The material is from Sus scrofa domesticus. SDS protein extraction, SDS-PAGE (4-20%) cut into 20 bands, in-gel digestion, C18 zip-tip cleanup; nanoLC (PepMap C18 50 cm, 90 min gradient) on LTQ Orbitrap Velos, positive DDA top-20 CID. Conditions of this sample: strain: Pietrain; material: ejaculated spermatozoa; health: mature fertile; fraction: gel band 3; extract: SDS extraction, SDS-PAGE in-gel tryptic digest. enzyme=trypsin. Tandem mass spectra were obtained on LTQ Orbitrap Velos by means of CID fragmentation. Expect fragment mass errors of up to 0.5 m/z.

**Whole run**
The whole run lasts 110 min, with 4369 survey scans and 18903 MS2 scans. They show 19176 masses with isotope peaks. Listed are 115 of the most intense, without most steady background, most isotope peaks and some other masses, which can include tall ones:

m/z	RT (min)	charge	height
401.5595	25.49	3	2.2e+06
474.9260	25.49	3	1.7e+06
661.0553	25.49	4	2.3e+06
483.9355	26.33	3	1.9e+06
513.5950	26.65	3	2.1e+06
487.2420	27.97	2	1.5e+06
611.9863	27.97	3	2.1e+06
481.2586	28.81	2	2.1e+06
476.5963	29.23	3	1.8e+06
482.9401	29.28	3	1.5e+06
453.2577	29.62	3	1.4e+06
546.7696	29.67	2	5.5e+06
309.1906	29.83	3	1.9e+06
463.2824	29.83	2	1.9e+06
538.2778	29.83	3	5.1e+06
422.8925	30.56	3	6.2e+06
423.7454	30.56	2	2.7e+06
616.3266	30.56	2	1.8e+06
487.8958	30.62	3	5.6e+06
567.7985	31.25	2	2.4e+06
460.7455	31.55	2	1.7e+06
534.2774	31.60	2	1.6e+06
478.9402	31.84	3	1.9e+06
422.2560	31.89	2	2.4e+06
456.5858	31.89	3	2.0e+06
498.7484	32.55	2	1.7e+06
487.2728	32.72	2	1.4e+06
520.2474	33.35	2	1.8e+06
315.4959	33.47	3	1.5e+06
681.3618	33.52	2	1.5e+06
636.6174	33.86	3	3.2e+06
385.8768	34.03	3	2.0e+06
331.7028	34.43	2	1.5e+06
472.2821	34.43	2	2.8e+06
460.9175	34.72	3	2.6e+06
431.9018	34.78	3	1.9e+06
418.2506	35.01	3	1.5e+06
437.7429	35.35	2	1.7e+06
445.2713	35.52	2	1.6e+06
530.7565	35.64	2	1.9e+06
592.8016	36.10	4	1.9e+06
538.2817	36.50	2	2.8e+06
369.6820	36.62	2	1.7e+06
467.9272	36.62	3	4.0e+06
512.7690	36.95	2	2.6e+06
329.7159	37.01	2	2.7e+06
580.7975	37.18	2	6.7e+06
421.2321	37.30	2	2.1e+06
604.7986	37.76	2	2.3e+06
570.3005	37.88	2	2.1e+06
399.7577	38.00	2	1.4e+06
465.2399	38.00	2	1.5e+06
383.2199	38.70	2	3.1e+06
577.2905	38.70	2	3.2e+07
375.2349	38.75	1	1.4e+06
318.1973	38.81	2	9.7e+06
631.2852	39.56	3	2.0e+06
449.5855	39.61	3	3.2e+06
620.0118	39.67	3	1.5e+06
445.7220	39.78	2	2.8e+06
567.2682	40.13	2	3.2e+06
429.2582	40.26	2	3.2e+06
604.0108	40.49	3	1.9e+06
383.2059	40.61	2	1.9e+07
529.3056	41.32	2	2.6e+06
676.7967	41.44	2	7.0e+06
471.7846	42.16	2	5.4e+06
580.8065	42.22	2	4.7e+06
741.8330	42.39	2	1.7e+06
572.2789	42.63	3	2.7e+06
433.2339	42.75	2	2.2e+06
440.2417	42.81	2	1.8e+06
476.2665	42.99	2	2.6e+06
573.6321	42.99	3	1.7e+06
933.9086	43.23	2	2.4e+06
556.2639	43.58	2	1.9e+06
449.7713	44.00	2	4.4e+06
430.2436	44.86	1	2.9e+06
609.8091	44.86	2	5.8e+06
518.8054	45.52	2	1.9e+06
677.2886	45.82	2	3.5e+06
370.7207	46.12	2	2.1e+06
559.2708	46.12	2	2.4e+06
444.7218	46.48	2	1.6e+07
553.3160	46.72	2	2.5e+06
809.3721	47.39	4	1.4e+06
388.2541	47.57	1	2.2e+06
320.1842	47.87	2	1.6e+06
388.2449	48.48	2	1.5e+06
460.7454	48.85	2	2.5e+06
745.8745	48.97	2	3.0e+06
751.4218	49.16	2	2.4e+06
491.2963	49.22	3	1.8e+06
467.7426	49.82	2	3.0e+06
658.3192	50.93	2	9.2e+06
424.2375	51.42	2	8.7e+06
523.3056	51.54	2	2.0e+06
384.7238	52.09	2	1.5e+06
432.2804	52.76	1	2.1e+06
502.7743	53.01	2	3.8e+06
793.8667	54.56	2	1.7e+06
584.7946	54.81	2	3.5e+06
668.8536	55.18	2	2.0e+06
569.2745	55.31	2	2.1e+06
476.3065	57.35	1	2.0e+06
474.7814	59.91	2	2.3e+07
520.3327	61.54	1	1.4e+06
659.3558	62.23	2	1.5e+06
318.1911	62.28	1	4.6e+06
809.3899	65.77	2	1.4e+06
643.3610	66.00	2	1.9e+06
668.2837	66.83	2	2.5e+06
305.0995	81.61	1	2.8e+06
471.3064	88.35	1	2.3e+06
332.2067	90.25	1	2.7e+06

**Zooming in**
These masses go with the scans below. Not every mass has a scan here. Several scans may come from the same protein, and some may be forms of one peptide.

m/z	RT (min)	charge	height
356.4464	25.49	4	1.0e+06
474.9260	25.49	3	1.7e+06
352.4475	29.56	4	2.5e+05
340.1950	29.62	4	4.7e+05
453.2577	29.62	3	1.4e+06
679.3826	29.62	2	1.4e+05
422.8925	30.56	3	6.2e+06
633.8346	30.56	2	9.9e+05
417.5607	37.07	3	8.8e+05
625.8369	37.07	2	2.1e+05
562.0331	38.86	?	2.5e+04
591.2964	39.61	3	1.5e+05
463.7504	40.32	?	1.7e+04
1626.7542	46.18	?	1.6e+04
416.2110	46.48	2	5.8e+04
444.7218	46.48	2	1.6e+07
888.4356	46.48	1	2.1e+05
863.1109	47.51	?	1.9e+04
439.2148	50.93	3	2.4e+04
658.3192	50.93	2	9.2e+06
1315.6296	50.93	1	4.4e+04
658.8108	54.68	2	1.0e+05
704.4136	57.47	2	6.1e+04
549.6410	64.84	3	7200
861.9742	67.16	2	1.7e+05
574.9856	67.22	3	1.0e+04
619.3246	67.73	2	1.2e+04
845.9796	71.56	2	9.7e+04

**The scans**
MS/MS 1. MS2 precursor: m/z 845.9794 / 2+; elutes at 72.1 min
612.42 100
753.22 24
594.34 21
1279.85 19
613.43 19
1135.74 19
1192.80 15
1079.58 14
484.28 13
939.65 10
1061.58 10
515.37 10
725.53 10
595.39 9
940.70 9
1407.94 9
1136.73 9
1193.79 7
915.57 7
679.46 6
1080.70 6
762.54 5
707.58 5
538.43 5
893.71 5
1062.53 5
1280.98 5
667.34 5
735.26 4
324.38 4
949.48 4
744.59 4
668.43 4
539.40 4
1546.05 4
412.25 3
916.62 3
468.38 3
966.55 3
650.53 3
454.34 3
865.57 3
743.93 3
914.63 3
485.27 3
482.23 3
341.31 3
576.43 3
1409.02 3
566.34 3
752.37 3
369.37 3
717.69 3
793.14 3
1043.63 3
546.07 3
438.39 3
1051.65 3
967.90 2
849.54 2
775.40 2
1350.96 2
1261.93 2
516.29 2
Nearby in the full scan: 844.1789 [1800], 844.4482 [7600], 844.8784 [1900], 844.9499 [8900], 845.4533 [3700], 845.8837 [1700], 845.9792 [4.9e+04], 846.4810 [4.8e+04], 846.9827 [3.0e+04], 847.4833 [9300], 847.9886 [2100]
Candidate: WPGASGPVLTLPPGTLK
Probability correct: 0.99
Fragment ions:
- 612.42: y6
- 753.22: y16²⁺
- 594.34: y6-H2O
- 1279.85: y13
- 613.43: y6 13C
- 1135.74: y11
- 1192.80: y12
- 1079.58: b11
- 939.65: y9
- 1061.58: b11-H2O
- 515.37: y5
- 725.53: y7
- 1407.94: y15
- 1136.73: y11 13C
- 1193.79: y12 13C
- 1080.70: b11 13C
- 707.58: y7-H2O
- 538.43: b6-H2O
- 1062.53: b11-H2O 13C
- 1280.98: y13 13C
- 412.25: b4
- 966.55: b10
- 865.57: b9
- 482.23: b5-NH3
- 341.31: b3
- 1409.02: y15 13C
- 752.37: b8
- 1051.65: a11
- 1350.96: y14
- 516.29: y5 13C

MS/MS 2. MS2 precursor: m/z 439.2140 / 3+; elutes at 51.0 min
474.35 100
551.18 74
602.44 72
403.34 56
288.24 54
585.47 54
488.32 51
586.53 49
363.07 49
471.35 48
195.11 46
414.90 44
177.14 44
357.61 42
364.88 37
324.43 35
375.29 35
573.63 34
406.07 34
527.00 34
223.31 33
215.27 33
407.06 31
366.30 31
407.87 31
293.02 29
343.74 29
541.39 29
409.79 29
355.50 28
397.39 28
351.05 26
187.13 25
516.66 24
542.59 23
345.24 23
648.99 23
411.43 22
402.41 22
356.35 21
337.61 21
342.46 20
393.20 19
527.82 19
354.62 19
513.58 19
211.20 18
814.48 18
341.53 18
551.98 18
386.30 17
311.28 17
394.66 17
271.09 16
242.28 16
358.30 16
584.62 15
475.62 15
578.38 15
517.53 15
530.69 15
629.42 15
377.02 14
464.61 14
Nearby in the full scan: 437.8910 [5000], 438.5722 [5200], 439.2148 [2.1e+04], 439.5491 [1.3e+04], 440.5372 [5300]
Candidate: DVC[Carbamidomethyl]LPEQADLR
Probability correct: 0.99
Fragment ions:
- 474.35: y4
- 551.18: y9²⁺
- 602.44: y5
- 403.34: y3
- 288.24: y2
- 585.47: b5
- 488.32: b4
- 471.35: y8²⁺
- 414.90: y7²⁺
- 375.29: b3
- 215.27: b2
- 366.30: y6²⁺
- 187.13: a2
- 386.30: y3-NH3

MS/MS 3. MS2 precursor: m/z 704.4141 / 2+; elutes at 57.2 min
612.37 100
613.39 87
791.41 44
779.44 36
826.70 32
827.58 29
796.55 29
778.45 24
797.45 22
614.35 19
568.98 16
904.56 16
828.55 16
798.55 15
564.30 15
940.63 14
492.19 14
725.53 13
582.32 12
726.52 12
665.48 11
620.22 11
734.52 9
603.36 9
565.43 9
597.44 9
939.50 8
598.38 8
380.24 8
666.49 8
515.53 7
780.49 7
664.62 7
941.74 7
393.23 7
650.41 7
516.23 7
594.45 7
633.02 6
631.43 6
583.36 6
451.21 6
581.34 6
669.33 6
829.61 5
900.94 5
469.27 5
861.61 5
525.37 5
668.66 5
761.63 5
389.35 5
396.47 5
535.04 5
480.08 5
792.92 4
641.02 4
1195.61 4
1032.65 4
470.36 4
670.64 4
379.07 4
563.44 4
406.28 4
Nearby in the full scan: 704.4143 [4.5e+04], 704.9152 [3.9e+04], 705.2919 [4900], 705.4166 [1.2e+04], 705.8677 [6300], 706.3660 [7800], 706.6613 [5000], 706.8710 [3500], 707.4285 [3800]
Compared with scan 1, this peptide measures about 283.13 Da lighter. Shared peaks include that scan's y5, y6, y7 and y9. Moved by the same mass: that scan's b8 to 469.27 (b6 here), b9 to 582.32 (b7 here), b11 to 796.55 (b9 here).
Candidate: GASGPVLTLPPGTLK
Probability correct: 0.90
Fragment ions:
- 612.37: y6
- 826.70: y8
- 796.55: b9
- 778.45: b9-H2O
- 564.30: b7-H2O
- 725.53: y7
- 582.32: b7
- 665.48: b8-H2O
- 939.50: y9
- 515.53: y5
- 594.45: y6-H2O
- 583.36: b7 13C
- 451.21: b6-H2O
- 469.27: b6

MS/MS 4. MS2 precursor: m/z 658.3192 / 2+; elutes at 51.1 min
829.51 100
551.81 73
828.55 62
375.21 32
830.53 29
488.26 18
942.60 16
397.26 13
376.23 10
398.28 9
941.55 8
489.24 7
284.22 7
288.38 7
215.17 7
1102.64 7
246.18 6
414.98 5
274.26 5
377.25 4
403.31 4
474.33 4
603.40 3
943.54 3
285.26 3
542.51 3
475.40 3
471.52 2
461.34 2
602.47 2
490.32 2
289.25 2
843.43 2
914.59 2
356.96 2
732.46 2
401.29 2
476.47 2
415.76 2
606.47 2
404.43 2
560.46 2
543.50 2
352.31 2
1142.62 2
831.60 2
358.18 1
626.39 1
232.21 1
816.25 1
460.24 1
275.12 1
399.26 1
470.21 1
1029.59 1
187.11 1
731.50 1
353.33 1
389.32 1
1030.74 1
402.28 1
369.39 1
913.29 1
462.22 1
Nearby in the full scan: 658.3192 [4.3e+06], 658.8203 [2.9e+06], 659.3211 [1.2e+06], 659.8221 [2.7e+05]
Same neutral mass as scan 2, in a different charge state and at about the same time. The peaks in common include scan 2's b3, b4, y2, y3, y4, y5, y7²⁺ and y8²⁺.
Candidate: DVC[Carbamidomethyl]LPEQADLR
Probability correct: 0.99
Fragment ions:
- 828.55: y7
- 375.21: b3
- 488.26: b4
- 376.23: b3 13C
- 941.55: y8
- 489.24: b4 13C
- 288.38: y2
- 215.17: b2
- 414.98: y7²⁺
- 403.31: y3
- 474.33: y4
- 471.52: y8²⁺
- 602.47: y5

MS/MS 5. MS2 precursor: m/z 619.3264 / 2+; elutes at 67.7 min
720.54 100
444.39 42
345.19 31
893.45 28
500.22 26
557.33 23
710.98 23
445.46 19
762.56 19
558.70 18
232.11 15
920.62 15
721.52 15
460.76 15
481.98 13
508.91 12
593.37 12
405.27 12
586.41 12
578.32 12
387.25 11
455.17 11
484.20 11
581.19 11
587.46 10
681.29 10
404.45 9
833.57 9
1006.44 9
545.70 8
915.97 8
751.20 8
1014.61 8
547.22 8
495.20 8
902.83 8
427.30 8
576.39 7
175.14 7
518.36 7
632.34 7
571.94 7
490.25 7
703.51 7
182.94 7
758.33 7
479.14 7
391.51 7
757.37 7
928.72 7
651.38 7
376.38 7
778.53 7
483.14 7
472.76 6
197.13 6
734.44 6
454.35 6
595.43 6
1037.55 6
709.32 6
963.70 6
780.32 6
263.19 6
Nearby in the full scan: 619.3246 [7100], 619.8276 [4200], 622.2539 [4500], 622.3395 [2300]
Candidate: DSDSIYLVIGR
Probability correct: 0.99
Fragment ions:
- 720.54: y6
- 444.39: y4
- 345.19: y3
- 893.45: b8
- 500.22: b5-H2O
- 557.33: y5
- 232.11: y2
- 920.62: y8
- 721.52: y6 13C
- 460.76: y8²⁺
- 405.27: b4
- 387.25: b4-H2O
- 681.29: b6
- 833.57: y7
- 1006.44: b9
- 427.30: y4-NH3
- 490.25: a5
- 703.51: y6-NH3

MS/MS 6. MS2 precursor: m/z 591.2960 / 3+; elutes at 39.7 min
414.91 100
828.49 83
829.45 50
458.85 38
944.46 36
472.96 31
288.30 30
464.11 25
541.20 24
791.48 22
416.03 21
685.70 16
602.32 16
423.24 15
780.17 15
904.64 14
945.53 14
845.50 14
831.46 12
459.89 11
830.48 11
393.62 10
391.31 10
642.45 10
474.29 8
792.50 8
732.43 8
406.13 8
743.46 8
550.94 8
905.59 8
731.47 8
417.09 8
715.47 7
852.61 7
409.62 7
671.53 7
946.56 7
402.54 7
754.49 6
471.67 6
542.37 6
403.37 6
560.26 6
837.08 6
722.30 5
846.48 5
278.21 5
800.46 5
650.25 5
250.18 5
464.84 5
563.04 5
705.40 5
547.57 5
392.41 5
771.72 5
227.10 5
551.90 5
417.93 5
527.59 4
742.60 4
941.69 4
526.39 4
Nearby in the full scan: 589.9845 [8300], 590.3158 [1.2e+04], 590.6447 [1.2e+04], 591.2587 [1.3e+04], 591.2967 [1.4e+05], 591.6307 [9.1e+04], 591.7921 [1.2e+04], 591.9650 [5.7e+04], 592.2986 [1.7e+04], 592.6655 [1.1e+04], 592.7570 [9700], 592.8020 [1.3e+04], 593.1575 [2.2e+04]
Against scan 4, this peptide measures about 456.24 Da heavier. The peaks in common include scan 4's y2, y4, y5, y7, y7²⁺ and y8. Moved by the same mass: that scan's b2 to 671.53 (b6 here), b3 to 831.46 (b7 here), b4 to 944.46 (b8 here).
Candidate: VNSRDVC[Carbamidomethyl]LPEQADLR
Probability correct: 0.99
Fragment ions:
- 414.91: y7²⁺
- 828.49: y7
- 829.45: y7 13C
- 944.46: b8
- 472.96: b8²⁺
- 288.30: y2
- 685.70: b12²⁺
- 602.32: y5
- 780.17: y13²⁺
- 945.53: b8 13C
- 831.46: b7
- 474.29: y4
- 731.47: y6
- 671.53: b6
- 837.08: y14²⁺
- 941.69: y8

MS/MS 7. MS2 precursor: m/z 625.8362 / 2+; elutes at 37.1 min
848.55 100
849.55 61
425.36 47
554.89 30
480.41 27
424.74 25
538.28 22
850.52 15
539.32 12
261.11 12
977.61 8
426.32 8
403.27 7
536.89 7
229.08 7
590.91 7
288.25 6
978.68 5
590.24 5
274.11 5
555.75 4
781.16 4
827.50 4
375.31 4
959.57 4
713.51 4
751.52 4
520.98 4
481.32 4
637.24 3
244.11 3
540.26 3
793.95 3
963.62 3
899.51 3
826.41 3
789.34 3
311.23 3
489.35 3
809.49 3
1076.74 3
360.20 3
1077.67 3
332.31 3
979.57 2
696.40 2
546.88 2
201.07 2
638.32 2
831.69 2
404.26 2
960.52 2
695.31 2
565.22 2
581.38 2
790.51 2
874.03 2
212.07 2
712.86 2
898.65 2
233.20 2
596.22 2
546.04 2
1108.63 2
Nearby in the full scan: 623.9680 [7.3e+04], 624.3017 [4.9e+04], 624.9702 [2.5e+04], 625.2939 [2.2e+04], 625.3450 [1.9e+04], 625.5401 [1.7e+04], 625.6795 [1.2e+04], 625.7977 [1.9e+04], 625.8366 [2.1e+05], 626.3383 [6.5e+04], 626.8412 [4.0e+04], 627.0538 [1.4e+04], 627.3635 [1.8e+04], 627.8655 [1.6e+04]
Candidate: AAMEPNVIHIR
Probability correct: 0.99
Fragment ions:
- 848.55: y7
- 849.55: y7 13C
- 425.36: y3
- 554.89: y9²⁺
- 480.41: y8-H2O²⁺
- 424.74: y7²⁺
- 538.28: y4
- 977.61: y8
- 426.32: y3 13C
- 403.27: b4
- 288.25: y2
- 978.68: y8 13C
- 274.11: b3
- 375.31: a4
- 959.57: y8-H2O
- 713.51: b7
- 751.52: y6
- 963.62: b9
- 826.41: b8
- 489.35: y8²⁺
- 809.49: b8-NH3
- 1076.74: b10
- 696.40: b7-NH3
- 404.26: b4 13C
- 695.31: b7-H2O
- 596.22: b6-H2O

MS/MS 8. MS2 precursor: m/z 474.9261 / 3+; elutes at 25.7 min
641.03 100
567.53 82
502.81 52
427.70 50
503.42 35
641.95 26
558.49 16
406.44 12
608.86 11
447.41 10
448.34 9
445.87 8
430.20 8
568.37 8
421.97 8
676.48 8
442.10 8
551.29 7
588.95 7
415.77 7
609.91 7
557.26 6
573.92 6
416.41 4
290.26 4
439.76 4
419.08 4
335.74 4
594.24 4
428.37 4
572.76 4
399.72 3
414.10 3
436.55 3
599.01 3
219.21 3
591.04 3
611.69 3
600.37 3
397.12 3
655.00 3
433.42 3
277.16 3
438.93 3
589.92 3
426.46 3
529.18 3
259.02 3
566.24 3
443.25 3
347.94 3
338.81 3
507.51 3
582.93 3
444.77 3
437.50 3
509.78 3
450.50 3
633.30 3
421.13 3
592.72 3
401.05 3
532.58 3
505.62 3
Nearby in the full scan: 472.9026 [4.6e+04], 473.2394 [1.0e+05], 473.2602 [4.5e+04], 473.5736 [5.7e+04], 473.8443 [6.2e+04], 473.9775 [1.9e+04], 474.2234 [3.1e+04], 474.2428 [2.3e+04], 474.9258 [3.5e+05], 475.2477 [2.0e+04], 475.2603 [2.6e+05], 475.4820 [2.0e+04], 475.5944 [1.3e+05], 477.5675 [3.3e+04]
Candidate: AAM[Oxidation]EPNVIHIRR
Probability correct: 0.98
Fragment ions:
- 641.03: y10²⁺
- 567.53: y9²⁺
- 502.81: y8²⁺
- 427.70: y10³⁺
- 558.49: y9-H2O²⁺
- 419.08: b4

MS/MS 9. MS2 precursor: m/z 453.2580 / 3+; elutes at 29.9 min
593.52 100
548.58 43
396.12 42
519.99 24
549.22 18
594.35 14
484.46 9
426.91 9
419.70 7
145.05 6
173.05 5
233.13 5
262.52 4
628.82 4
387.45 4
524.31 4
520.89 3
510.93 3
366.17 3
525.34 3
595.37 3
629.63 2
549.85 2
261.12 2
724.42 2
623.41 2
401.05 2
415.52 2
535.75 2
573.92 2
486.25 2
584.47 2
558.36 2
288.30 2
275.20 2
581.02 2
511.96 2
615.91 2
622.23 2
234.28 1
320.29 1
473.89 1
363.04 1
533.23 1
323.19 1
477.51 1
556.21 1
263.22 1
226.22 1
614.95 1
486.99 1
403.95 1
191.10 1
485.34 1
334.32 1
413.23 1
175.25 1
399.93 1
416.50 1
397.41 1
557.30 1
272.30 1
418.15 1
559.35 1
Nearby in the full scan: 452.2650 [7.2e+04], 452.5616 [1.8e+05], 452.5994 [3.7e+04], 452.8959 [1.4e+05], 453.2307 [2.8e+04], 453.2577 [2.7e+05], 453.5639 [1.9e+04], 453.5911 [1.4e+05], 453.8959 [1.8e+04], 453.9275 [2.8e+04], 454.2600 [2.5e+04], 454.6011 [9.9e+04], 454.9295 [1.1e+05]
Candidate: TAFADKTVHVLR
Probability correct: 0.99
Fragment ions:
- 593.52: y10²⁺
- 396.12: y10³⁺
- 519.99: y9²⁺
- 484.46: y8²⁺
- 426.91: y7²⁺
- 173.05: b2
- 628.82: y11²⁺
- 387.45: y3
- 524.31: y4
- 724.42: y6
- 623.41: y5

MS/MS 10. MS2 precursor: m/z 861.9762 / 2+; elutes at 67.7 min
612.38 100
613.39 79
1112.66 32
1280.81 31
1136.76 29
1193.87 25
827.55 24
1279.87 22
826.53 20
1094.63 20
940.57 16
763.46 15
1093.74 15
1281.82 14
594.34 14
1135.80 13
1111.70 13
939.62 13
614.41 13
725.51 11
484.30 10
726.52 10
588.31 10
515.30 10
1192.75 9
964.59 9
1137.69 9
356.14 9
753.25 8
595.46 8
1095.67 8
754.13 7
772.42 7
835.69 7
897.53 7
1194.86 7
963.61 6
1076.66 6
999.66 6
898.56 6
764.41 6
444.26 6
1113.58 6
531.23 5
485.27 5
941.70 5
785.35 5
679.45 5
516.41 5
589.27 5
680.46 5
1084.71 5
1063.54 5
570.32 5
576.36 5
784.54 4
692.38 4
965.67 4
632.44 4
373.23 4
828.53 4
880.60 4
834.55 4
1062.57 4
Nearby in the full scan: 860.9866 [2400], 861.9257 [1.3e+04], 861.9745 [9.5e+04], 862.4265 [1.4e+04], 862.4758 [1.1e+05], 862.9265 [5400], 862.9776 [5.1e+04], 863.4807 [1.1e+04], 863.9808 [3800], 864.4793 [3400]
Compared with scan 1, the neutral mass is about 31.99 Da heavier. Shared peaks include scan 1's y5, y6, y7, y9, y11, y12, y13 and y16²⁺. Shifted by that mass: that scan's b3 to 373.23, b4 to 444.26, b8 to 784.54, b9 to 897.53, b11 to 1111.70.
Candidate: W[Dioxidation]PGASGPVLTLPPGTLK
Probability correct: 0.90
Fragment ions:
- 612.38: y6
- 1279.87: y13
- 826.53: y8
- 594.34: y6-H2O
- 1135.80: y11
- 1111.70: b11
- 939.62: y9
- 725.51: y7
- 588.31: b6
- 515.30: y5
- 1192.75: y12
- 356.14: b3-NH3
- 753.25: y16²⁺
- 897.53: b9
- 444.26: b4
- 531.23: b5
- 589.27: b6 13C
- 570.32: b6-H2O
- 784.54: b8
- 373.23: b3

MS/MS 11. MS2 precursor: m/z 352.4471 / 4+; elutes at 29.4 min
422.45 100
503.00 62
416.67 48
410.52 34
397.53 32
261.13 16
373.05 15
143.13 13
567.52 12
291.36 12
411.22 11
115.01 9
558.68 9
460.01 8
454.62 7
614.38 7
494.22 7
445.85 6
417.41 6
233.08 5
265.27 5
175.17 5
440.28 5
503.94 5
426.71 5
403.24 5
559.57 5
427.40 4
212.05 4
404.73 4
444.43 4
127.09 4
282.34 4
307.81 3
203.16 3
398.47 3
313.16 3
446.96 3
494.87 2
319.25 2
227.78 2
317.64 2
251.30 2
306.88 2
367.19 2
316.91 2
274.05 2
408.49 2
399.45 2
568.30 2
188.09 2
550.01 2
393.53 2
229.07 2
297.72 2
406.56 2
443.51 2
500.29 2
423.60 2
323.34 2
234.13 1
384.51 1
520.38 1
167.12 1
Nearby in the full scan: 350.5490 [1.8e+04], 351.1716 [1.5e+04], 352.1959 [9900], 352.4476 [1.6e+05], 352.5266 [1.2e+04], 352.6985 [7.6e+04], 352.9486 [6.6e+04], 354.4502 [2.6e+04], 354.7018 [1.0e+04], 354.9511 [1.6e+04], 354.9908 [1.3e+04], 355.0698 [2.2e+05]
Compared with scan 8, this peptide measures about 16.00 Da lighter. The peaks in common include scan 8's y8²⁺ and y9²⁺. Moved by the same mass, divided by the ion's charge: scan 8's b4 to 403.24, y10³⁺ to 422.45.
Candidate: AAMEPNVIHIRR
Probability correct: 0.99
Fragment ions:
- 422.45: y10³⁺
- 503.00: y8²⁺
- 397.53: y6²⁺
- 143.13: b2
- 567.52: y9²⁺
- 291.36: y4²⁺
- 115.01: a2
- 558.68: y9-H2O²⁺ or y9-NH3²⁺
- 614.38: b6
- 175.17: y1
- 403.24: b4
- 444.43: y3
- 274.05: b3

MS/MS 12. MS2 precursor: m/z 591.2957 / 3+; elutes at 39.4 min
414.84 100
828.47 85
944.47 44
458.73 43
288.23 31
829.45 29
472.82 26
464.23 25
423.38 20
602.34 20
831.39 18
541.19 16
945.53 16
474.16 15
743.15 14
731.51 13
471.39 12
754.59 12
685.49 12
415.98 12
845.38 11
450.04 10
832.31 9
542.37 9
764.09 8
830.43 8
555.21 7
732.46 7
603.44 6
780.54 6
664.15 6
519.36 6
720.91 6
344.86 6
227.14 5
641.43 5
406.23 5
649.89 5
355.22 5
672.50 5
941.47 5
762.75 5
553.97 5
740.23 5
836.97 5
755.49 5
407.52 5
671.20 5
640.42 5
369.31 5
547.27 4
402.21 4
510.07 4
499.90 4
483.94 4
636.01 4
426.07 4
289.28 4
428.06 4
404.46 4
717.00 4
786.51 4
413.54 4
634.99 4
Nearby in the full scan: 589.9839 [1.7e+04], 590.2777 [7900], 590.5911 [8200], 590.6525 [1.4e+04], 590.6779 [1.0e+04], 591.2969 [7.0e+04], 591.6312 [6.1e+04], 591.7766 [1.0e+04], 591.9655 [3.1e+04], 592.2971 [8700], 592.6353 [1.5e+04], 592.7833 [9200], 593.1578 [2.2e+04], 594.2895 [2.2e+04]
The same precursor as scan 6 and at about the same time. Shared peaks include that scan's y2, y4, y5, y6, y7, y7²⁺, y8 and y14²⁺.
Candidate: VNSRDVC[Carbamidomethyl]LPEQADLR
Probability correct: 0.99
Fragment ions:
- 414.84: y7²⁺
- 828.47: y7
- 944.47: b8
- 288.23: y2
- 829.45: y7 13C
- 472.82: b8²⁺
- 602.34: y5
- 831.39: b7
- 945.53: b8 13C
- 474.16: y4
- 743.15: b13²⁺
- 731.51: y6
- 471.39: y8²⁺
- 685.49: b12²⁺
- 832.31: b7 13C
- 732.46: y6 13C
- 603.44: y5 13C
- 941.47: y8
- 836.97: y14²⁺

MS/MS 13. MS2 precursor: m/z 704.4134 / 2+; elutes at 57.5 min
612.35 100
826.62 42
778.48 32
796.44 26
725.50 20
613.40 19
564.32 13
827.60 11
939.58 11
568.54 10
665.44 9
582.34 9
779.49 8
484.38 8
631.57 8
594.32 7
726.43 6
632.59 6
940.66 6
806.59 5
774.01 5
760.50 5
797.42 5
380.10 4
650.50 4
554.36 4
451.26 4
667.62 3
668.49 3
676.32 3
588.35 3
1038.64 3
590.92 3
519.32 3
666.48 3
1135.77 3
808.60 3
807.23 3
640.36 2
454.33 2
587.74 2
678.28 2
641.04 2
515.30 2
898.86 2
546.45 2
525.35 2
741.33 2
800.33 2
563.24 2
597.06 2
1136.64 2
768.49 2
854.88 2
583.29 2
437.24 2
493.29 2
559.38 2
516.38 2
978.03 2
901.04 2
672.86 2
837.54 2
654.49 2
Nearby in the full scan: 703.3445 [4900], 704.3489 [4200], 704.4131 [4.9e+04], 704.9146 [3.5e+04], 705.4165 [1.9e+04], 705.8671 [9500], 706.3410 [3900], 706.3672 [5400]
Same precursor as scan 3 and at about the same time. Recurring here: scan 3's b7, b9, y5, y6, y7, y8 and y9.
Candidate: GASGPVLTLPPGTLK
Probability correct: 0.99
Fragment ions:
- 612.35: y6
- 826.62: y8
- 778.48: b9-H2O
- 796.44: b9
- 725.50: y7
- 613.40: y6 13C
- 564.32: b7-H2O
- 827.60: y8 13C
- 939.58: y9
- 568.54: y11²⁺
- 665.44: b8-H2O
- 582.34: b7
- 779.49: b9-H2O 13C
- 594.32: y6-H2O
- 726.43: y7 13C
- 940.66: y9 13C
- 797.42: b9 13C
- 554.36: a7
- 451.26: b6-H2O
- 1038.64: y10
- 666.48: b8-H2O 13C
- 1135.77: y11
- 640.36: y13²⁺
- 515.30: y5
- 1136.64: y11 13C
- 768.49: a9
- 583.29: b7 13C

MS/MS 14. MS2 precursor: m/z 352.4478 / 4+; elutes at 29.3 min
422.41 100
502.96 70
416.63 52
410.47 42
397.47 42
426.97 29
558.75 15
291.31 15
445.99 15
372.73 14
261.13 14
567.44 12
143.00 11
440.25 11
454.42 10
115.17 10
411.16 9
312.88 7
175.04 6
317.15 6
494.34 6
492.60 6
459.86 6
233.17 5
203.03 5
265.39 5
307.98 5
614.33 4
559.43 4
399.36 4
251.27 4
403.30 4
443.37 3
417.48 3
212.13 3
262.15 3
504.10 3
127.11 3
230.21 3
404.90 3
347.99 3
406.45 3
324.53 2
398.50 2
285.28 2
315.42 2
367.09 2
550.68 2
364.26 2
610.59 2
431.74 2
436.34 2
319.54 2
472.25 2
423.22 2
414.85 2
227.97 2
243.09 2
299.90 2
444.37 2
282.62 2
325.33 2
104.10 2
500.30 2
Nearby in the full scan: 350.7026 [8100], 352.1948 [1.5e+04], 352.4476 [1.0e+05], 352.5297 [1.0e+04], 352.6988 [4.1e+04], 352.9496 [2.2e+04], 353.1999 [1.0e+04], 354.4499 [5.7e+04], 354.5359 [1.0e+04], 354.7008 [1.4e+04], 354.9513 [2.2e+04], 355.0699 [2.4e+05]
The same precursor as scan 11 and at about the same time. Recurring here: scan 11's b4, b6, y1, y4²⁺, y6²⁺, y8²⁺, y9²⁺ and y10³⁺.
Candidate: AAMEPNVIHIRR
Probability correct: 0.99
Fragment ions:
- 422.41: y10³⁺
- 502.96: y8²⁺
- 397.47: y6²⁺
- 291.31: y4²⁺
- 445.99: y11³⁺ or y7-NH3²⁺
- 567.44: y9²⁺
- 143.00: b2
- 454.42: y7²⁺
- 115.17: a2
- 175.04: y1
- 614.33: b6
- 403.30: b4

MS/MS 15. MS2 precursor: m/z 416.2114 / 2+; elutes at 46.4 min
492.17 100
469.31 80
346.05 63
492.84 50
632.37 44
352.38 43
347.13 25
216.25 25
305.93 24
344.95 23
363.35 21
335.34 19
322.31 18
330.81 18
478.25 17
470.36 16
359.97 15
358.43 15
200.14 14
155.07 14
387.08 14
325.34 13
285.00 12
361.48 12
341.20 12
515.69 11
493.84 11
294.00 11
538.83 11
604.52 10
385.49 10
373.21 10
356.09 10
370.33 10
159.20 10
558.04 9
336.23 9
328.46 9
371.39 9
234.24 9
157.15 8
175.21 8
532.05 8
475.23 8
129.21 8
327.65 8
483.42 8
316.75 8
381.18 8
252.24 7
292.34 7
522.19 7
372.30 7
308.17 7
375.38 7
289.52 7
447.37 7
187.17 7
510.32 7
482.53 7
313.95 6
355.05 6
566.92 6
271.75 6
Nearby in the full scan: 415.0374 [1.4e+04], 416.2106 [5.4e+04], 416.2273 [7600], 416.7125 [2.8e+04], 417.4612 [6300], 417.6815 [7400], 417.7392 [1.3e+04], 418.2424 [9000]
Candidate: AGAYFFR
Probability correct: 0.99
Fragment ions:
- 469.31: y3
- 632.37: y4
- 352.38: y5²⁺
- 363.35: b4
- 322.31: y2
- 470.36: y3 13C
- 200.14: b3
- 157.15: y1-H2O
- 175.21: y1
- 129.21: b2
- 316.75: y4²⁺
- 510.32: b5

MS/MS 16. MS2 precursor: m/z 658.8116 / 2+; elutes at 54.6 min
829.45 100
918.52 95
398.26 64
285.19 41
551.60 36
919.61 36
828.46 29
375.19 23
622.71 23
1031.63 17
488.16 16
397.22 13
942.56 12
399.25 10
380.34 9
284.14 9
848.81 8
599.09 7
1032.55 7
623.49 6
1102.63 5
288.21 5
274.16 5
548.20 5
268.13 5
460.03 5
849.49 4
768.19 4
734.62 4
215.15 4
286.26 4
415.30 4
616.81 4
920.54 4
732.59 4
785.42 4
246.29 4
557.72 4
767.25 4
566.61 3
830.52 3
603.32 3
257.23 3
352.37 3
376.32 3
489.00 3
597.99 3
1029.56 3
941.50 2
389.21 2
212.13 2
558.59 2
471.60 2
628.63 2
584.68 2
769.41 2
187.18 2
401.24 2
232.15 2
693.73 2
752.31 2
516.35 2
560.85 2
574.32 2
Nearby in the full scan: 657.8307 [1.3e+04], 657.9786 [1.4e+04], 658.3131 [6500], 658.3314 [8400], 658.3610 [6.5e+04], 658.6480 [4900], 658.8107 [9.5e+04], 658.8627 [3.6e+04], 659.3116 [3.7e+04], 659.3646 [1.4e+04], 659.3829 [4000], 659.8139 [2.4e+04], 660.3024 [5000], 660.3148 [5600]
Against scan 4, this peptide measures about 0.98 Da heavier. The peaks in common include scan 4's b2, b3, b4, y2 and y7²⁺.
Candidate: DVC[Carbamidomethyl]LPEQ[Deamidated]ADLR
Probability correct: 0.95
Fragment ions:
- 829.45: y7
- 551.60: y9²⁺
- 375.19: b3
- 488.16: b4
- 942.56: y8
- 1102.63: y9
- 288.21: y2
- 215.15: b2
- 415.30: y7²⁺
- 830.52: y7 13C
- 603.32: y5
- 376.32: b3 13C
- 489.00: b4 13C
- 1029.56: b9
- 187.18: a2

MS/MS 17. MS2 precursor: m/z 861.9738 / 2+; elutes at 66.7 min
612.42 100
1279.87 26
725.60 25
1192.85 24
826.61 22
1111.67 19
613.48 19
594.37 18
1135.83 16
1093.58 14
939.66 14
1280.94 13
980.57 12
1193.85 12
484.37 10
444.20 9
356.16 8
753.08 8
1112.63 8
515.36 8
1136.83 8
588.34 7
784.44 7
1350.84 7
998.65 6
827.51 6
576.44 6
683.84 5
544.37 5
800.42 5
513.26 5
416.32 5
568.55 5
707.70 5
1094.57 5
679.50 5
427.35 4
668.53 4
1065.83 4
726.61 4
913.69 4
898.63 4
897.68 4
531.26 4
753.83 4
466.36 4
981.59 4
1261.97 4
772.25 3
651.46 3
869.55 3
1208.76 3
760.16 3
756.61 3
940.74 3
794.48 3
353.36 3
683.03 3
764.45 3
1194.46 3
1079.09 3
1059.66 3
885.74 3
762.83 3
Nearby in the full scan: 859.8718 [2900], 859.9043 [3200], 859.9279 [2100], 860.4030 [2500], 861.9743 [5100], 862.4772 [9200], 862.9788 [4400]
The same precursor as scan 10. Recurring here: that scan's y6, y7, y8, y9, y11, y12, y13 and y16²⁺.
Candidate: W[Dioxidation]PGASGPVLTLPPGTLK
Probability correct: 0.90
Fragment ions:
- 612.42: y6
- 1279.87: y13
- 725.60: y7
- 1192.85: y12
- 826.61: y8
- 1111.67: b11
- 613.48: y6 13C
- 594.37: y6-H2O
- 1135.83: y11
- 1093.58: b11-H2O
- 939.66: y9
- 1280.94: y13 13C
- 980.57: b10-H2O
- 1193.85: y12 13C
- 444.20: b4
- 356.16: b3-NH3
- 753.08: y16²⁺
- 1112.63: b11 13C
- 515.36: y5
- 1136.83: y11 13C
- 588.34: b6
- 784.44: b8
- 1350.84: y14
- 998.65: b10
- 827.51: y8 13C
- 513.26: b5-H2O
- 416.32: a4
- 568.55: y11²⁺
- 1094.57: b11-H2O 13C
- 726.61: y7 13C
- 897.68: b9
- 531.26: b5
- 981.59: b10-H2O 13C
- 869.55: a9
- 1208.76: b12
- 940.74: y9 13C

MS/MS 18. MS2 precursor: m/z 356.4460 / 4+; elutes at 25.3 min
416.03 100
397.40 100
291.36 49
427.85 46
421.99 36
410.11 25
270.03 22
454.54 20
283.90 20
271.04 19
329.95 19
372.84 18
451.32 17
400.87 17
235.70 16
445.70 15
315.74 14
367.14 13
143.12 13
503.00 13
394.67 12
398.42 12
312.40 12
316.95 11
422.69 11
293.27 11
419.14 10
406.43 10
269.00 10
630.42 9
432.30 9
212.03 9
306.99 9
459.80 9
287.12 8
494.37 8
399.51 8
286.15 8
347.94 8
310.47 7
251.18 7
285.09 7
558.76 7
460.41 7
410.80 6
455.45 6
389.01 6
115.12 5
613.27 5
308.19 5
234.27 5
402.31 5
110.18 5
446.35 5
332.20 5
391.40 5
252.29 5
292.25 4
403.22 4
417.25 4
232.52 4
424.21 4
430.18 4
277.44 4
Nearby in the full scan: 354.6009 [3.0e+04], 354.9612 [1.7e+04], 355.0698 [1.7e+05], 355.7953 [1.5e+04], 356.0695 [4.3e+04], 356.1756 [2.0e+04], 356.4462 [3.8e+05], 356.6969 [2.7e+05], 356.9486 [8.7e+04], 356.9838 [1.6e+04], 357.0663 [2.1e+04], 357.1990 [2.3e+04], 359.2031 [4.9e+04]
The same neutral mass as scan 8, at another charge and at about the same time. Shared peaks include scan 8's b4, y8²⁺ and y10³⁺.
Candidate: AAM[Oxidation]EPNVIHIRR
Probability correct: 0.99
Fragment ions:
- 397.40: y6²⁺
- 291.36: y4²⁺
- 427.85: y10³⁺
- 421.99: b8²⁺
- 454.54: y7²⁺
- 315.74: b6²⁺
- 143.12: b2
- 503.00: y8²⁺
- 419.14: b4
- 630.42: b6
- 115.12: a2
- 110.18: Imm-H

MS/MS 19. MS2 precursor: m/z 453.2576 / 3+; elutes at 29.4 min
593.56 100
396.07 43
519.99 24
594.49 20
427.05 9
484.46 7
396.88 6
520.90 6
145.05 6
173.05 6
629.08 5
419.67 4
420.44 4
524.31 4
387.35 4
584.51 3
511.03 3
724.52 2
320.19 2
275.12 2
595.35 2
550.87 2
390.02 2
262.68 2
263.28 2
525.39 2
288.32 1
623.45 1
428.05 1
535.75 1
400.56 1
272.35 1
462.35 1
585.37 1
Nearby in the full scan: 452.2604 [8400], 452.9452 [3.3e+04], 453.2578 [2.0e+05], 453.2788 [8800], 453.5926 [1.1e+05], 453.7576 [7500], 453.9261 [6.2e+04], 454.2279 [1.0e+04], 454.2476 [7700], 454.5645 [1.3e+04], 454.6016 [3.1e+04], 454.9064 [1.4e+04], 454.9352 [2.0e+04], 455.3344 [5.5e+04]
The same precursor as scan 9. Shared peaks include scan 9's y4, y6, y7²⁺, y8²⁺, y9²⁺, y10²⁺, y10³⁺ and y11²⁺.
Candidate: TAFADKTVHVLR
Probability correct: 0.99
Fragment ions:
- 593.56: y10²⁺
- 396.07: y10³⁺
- 519.99: y9²⁺
- 427.05: y7²⁺
- 484.46: y8²⁺
- 173.05: b2
- 629.08: y11²⁺
- 524.31: y4
- 387.35: y3
- 724.52: y6
- 320.19: b3
- 525.39: y4 13C

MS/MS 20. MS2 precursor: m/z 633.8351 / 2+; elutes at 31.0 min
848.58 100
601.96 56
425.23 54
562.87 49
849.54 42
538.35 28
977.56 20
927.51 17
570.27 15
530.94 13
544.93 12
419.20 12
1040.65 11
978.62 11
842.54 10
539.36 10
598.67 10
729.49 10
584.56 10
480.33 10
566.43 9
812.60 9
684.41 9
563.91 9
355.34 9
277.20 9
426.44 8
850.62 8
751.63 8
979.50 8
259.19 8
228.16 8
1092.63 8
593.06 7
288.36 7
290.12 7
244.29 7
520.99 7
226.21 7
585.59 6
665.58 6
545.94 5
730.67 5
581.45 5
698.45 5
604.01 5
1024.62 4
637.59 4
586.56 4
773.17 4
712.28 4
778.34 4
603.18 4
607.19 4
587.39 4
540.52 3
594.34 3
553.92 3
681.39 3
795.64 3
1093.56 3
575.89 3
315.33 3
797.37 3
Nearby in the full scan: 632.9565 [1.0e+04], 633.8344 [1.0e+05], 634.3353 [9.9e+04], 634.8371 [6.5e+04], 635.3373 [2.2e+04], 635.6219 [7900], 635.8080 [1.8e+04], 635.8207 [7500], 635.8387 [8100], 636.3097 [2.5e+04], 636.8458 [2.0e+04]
Against scan 7, the neutral mass is about 16.00 Da heavier. Recurring here: scan 7's y2, y3, y4, y6, y7 and y8. Moved by the same mass: scan 7's b3 to 290.12, b4 to 419.20, b7 to 729.49, b8 to 842.54, b10 to 1092.63.
Candidate: AAM[Oxidation]EPNVIHIR
Probability correct: 0.99
Fragment ions:
- 848.58: y7
- 425.23: y3
- 562.87: y9²⁺
- 849.54: y7 13C
- 538.35: y4
- 977.56: y8
- 419.20: b4
- 978.62: y8 13C
- 842.54: b8
- 539.36: y4 13C
- 598.67: y10²⁺
- 729.49: b7
- 480.33: y8-H2O²⁺
- 751.63: y6
- 1092.63: b10
- 288.36: y2
- 290.12: b3
- 730.67: b7 13C
- 637.59: y5
- 712.28: b7-NH3
- 1093.56: b10 13C

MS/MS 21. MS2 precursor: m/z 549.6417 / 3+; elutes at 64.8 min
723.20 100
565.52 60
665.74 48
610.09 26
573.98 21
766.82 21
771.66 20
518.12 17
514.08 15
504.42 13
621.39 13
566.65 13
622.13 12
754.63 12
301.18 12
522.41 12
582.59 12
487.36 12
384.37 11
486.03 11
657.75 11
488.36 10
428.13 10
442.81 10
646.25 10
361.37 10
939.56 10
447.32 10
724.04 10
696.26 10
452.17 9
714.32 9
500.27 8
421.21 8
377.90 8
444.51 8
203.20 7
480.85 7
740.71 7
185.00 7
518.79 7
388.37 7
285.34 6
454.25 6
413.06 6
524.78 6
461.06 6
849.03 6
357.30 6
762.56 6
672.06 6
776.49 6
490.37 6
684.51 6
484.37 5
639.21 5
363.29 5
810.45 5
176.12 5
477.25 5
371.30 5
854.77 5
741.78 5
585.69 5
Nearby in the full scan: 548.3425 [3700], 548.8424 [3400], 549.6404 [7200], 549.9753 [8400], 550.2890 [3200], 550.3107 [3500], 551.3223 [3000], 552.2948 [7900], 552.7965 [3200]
Candidate: DSDSIYLVIGRAPLK
Probability correct: 0.99
Fragment ions:
- 723.20: y13²⁺
- 565.52: y10²⁺
- 665.74: y12²⁺
- 766.82: y14²⁺
- 518.12: b5
- 622.13: y11²⁺
- 428.13: y4
- 646.25: b12²⁺
- 447.32: b8²⁺
- 377.90: y7²⁺
- 185.00: b2-H2O
- 357.30: y3

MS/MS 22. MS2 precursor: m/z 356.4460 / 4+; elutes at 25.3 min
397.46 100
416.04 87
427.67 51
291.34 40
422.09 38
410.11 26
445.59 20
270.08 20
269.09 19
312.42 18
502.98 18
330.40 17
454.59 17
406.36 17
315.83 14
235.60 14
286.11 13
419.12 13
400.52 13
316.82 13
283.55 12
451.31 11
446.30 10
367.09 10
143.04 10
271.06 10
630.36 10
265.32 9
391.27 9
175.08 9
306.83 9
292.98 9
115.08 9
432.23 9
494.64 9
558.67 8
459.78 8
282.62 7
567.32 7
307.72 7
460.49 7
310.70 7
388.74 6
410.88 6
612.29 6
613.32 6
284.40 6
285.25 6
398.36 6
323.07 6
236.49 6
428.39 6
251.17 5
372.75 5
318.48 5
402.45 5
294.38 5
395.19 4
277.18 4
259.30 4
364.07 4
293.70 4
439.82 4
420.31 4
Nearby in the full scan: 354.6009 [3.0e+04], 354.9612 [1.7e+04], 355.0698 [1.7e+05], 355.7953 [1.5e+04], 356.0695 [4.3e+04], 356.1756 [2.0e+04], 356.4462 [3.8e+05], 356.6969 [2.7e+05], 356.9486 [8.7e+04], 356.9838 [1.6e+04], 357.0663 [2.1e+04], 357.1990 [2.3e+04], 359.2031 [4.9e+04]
The same precursor as scan 18 and at about the same time. Shared peaks include that scan's b6, b6²⁺, b8²⁺, y4²⁺, y6²⁺, y7²⁺, y8²⁺ and y10³⁺.
Candidate: AAM[Oxidation]EPNVIHIRR
Probability correct: 0.99
Fragment ions:
- 397.46: y6²⁺
- 427.67: y10³⁺
- 291.34: y4²⁺
- 422.09: b8²⁺
- 502.98: y8²⁺
- 454.59: y7²⁺
- 315.83: b6²⁺
- 419.12: b4
- 143.04: b2
- 630.36: b6
- 175.08: y1
- 306.83: b6-H2O²⁺
- 115.08: a2
- 567.32: y9²⁺
- 420.31: b4 13C

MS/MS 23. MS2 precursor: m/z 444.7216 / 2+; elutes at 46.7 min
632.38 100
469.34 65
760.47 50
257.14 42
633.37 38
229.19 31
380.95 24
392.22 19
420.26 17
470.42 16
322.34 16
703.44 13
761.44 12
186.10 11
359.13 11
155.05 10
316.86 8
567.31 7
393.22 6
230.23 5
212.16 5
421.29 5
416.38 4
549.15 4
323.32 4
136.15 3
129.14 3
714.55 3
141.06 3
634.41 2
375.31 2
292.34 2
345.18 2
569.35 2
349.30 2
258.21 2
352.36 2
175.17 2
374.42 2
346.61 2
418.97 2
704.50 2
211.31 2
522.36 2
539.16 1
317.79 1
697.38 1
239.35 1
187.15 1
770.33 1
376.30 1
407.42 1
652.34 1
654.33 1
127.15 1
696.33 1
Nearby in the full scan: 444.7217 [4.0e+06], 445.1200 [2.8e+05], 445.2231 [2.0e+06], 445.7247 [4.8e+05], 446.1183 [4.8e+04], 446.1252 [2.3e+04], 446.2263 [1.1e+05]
Against scan 15, this peptide measures about 57.02 Da heavier. The two peak together, so the shorter may have broken off the longer in the ion source. The peaks in common include scan 15's y2, y3, y4 and y4²⁺. Shifted by that mass, divided by the ion's charge: scan 15's b2 to 186.10 (b3 here), b3 to 257.14 (b4 here), b4 to 420.26 (b5 here), b5 to 567.31 (b6 here), y5²⁺ to 380.95 (y6²⁺ here).
Candidate: GAGAYFFR
Probability correct: 0.99
Fragment ions:
- 632.38: y4
- 469.34: y3
- 760.47: y6
- 257.14: b4
- 633.37: y4 13C
- 380.95: y6²⁺
- 392.22: a5
- 420.26: b5
- 470.42: y3 13C
- 322.34: y2
- 703.44: y5
- 761.44: y6 13C
- 186.10: b3
- 316.86: y4²⁺
- 567.31: b6
- 421.29: b5 13C
- 416.38: y7²⁺
- 136.15: Imm-Y
- 129.14: b2
- 714.55: b7
- 704.50: y5 13C

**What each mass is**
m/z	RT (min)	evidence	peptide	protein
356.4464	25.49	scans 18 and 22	AAM[Oxidation]EPNVIHIRR	Polycystin family receptor for egg jelly (A0A8D0Z542)
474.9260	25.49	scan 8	AAM[Oxidation]EPNVIHIRR	Polycystin family receptor for egg jelly (A0A8D0Z542)
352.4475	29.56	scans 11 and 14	AAMEPNVIHIRR	Polycystin family receptor for egg jelly (A0A8D0Z542)
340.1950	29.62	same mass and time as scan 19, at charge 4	TAFADKTVHVLR	Polycystin family receptor for egg jelly (A0A8D0Z542)
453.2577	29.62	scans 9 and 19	TAFADKTVHVLR	Polycystin family receptor for egg jelly (A0A8D0Z542)
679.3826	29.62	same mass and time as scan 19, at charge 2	TAFADKTVHVLR	Polycystin family receptor for egg jelly (A0A8D0Z542)
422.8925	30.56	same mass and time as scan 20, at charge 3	AAM[Oxidation]EPNVIHIR	Polycystin family receptor for egg jelly (A0A8D0Z542)
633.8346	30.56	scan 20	AAM[Oxidation]EPNVIHIR	Polycystin family receptor for egg jelly (A0A8D0Z542)
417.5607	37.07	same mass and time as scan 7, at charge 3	AAMEPNVIHIR	Polycystin family receptor for egg jelly (A0A8D0Z542)
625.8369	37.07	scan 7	AAMEPNVIHIR	Polycystin family receptor for egg jelly (A0A8D0Z542)
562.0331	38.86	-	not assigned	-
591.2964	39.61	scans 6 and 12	VNSRDVC[Carbamidomethyl]LPEQADLR	Polycystin family receptor for egg jelly (A0A8D0Z542)
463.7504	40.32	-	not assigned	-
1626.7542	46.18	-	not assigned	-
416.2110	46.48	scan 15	AGAYFFR	Polycystin family receptor for egg jelly (A0A8D0Z542)
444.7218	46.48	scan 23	GAGAYFFR	Polycystin family receptor for egg jelly (A0A8D0Z542)
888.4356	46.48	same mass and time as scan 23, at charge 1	GAGAYFFR	Polycystin family receptor for egg jelly (A0A8D0Z542)
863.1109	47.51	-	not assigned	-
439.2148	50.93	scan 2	DVC[Carbamidomethyl]LPEQADLR	Polycystin family receptor for egg jelly (A0A8D0Z542)
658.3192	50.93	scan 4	DVC[Carbamidomethyl]LPEQADLR	Polycystin family receptor for egg jelly (A0A8D0Z542)
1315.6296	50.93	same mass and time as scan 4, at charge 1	DVC[Carbamidomethyl]LPEQADLR	Polycystin family receptor for egg jelly (A0A8D0Z542)
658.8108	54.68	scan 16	DVC[Carbamidomethyl]LPEQ[Deamidated]ADLR	Polycystin family receptor for egg jelly (A0A8D0Z542)
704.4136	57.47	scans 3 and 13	GASGPVLTLPPGTLK	Polycystin family receptor for egg jelly (A0A8D0Z542)
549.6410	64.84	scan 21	DSDSIYLVIGRAPLK	Polycystin family receptor for egg jelly (A0A8D0Z542)
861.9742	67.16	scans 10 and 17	W[Dioxidation]PGASGPVLTLPPGTLK	Polycystin family receptor for egg jelly (A0A8D0Z542)
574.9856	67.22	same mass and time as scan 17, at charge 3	W[Dioxidation]PGASGPVLTLPPGTLK	Polycystin family receptor for egg jelly (A0A8D0Z542)
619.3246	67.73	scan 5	DSDSIYLVIGR	Polycystin family receptor for egg jelly (A0A8D0Z542)
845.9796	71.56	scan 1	WPGASGPVLTLPPGTLK	Polycystin family receptor for egg jelly (A0A8D0Z542)

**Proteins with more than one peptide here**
- Scans 1, 2, 3, 4, 5, 6, 7, 8, 9, 10, 11, 12, 13, 14, 15, 16, 17, 18, 19, 20, 21, 22 and 23: 11 peptides of Polycystin family receptor for egg jelly (A0A8D0Z542). These scans cover residues 279-290, 318-332, 388-427 and 436-447 of its 2256 residues.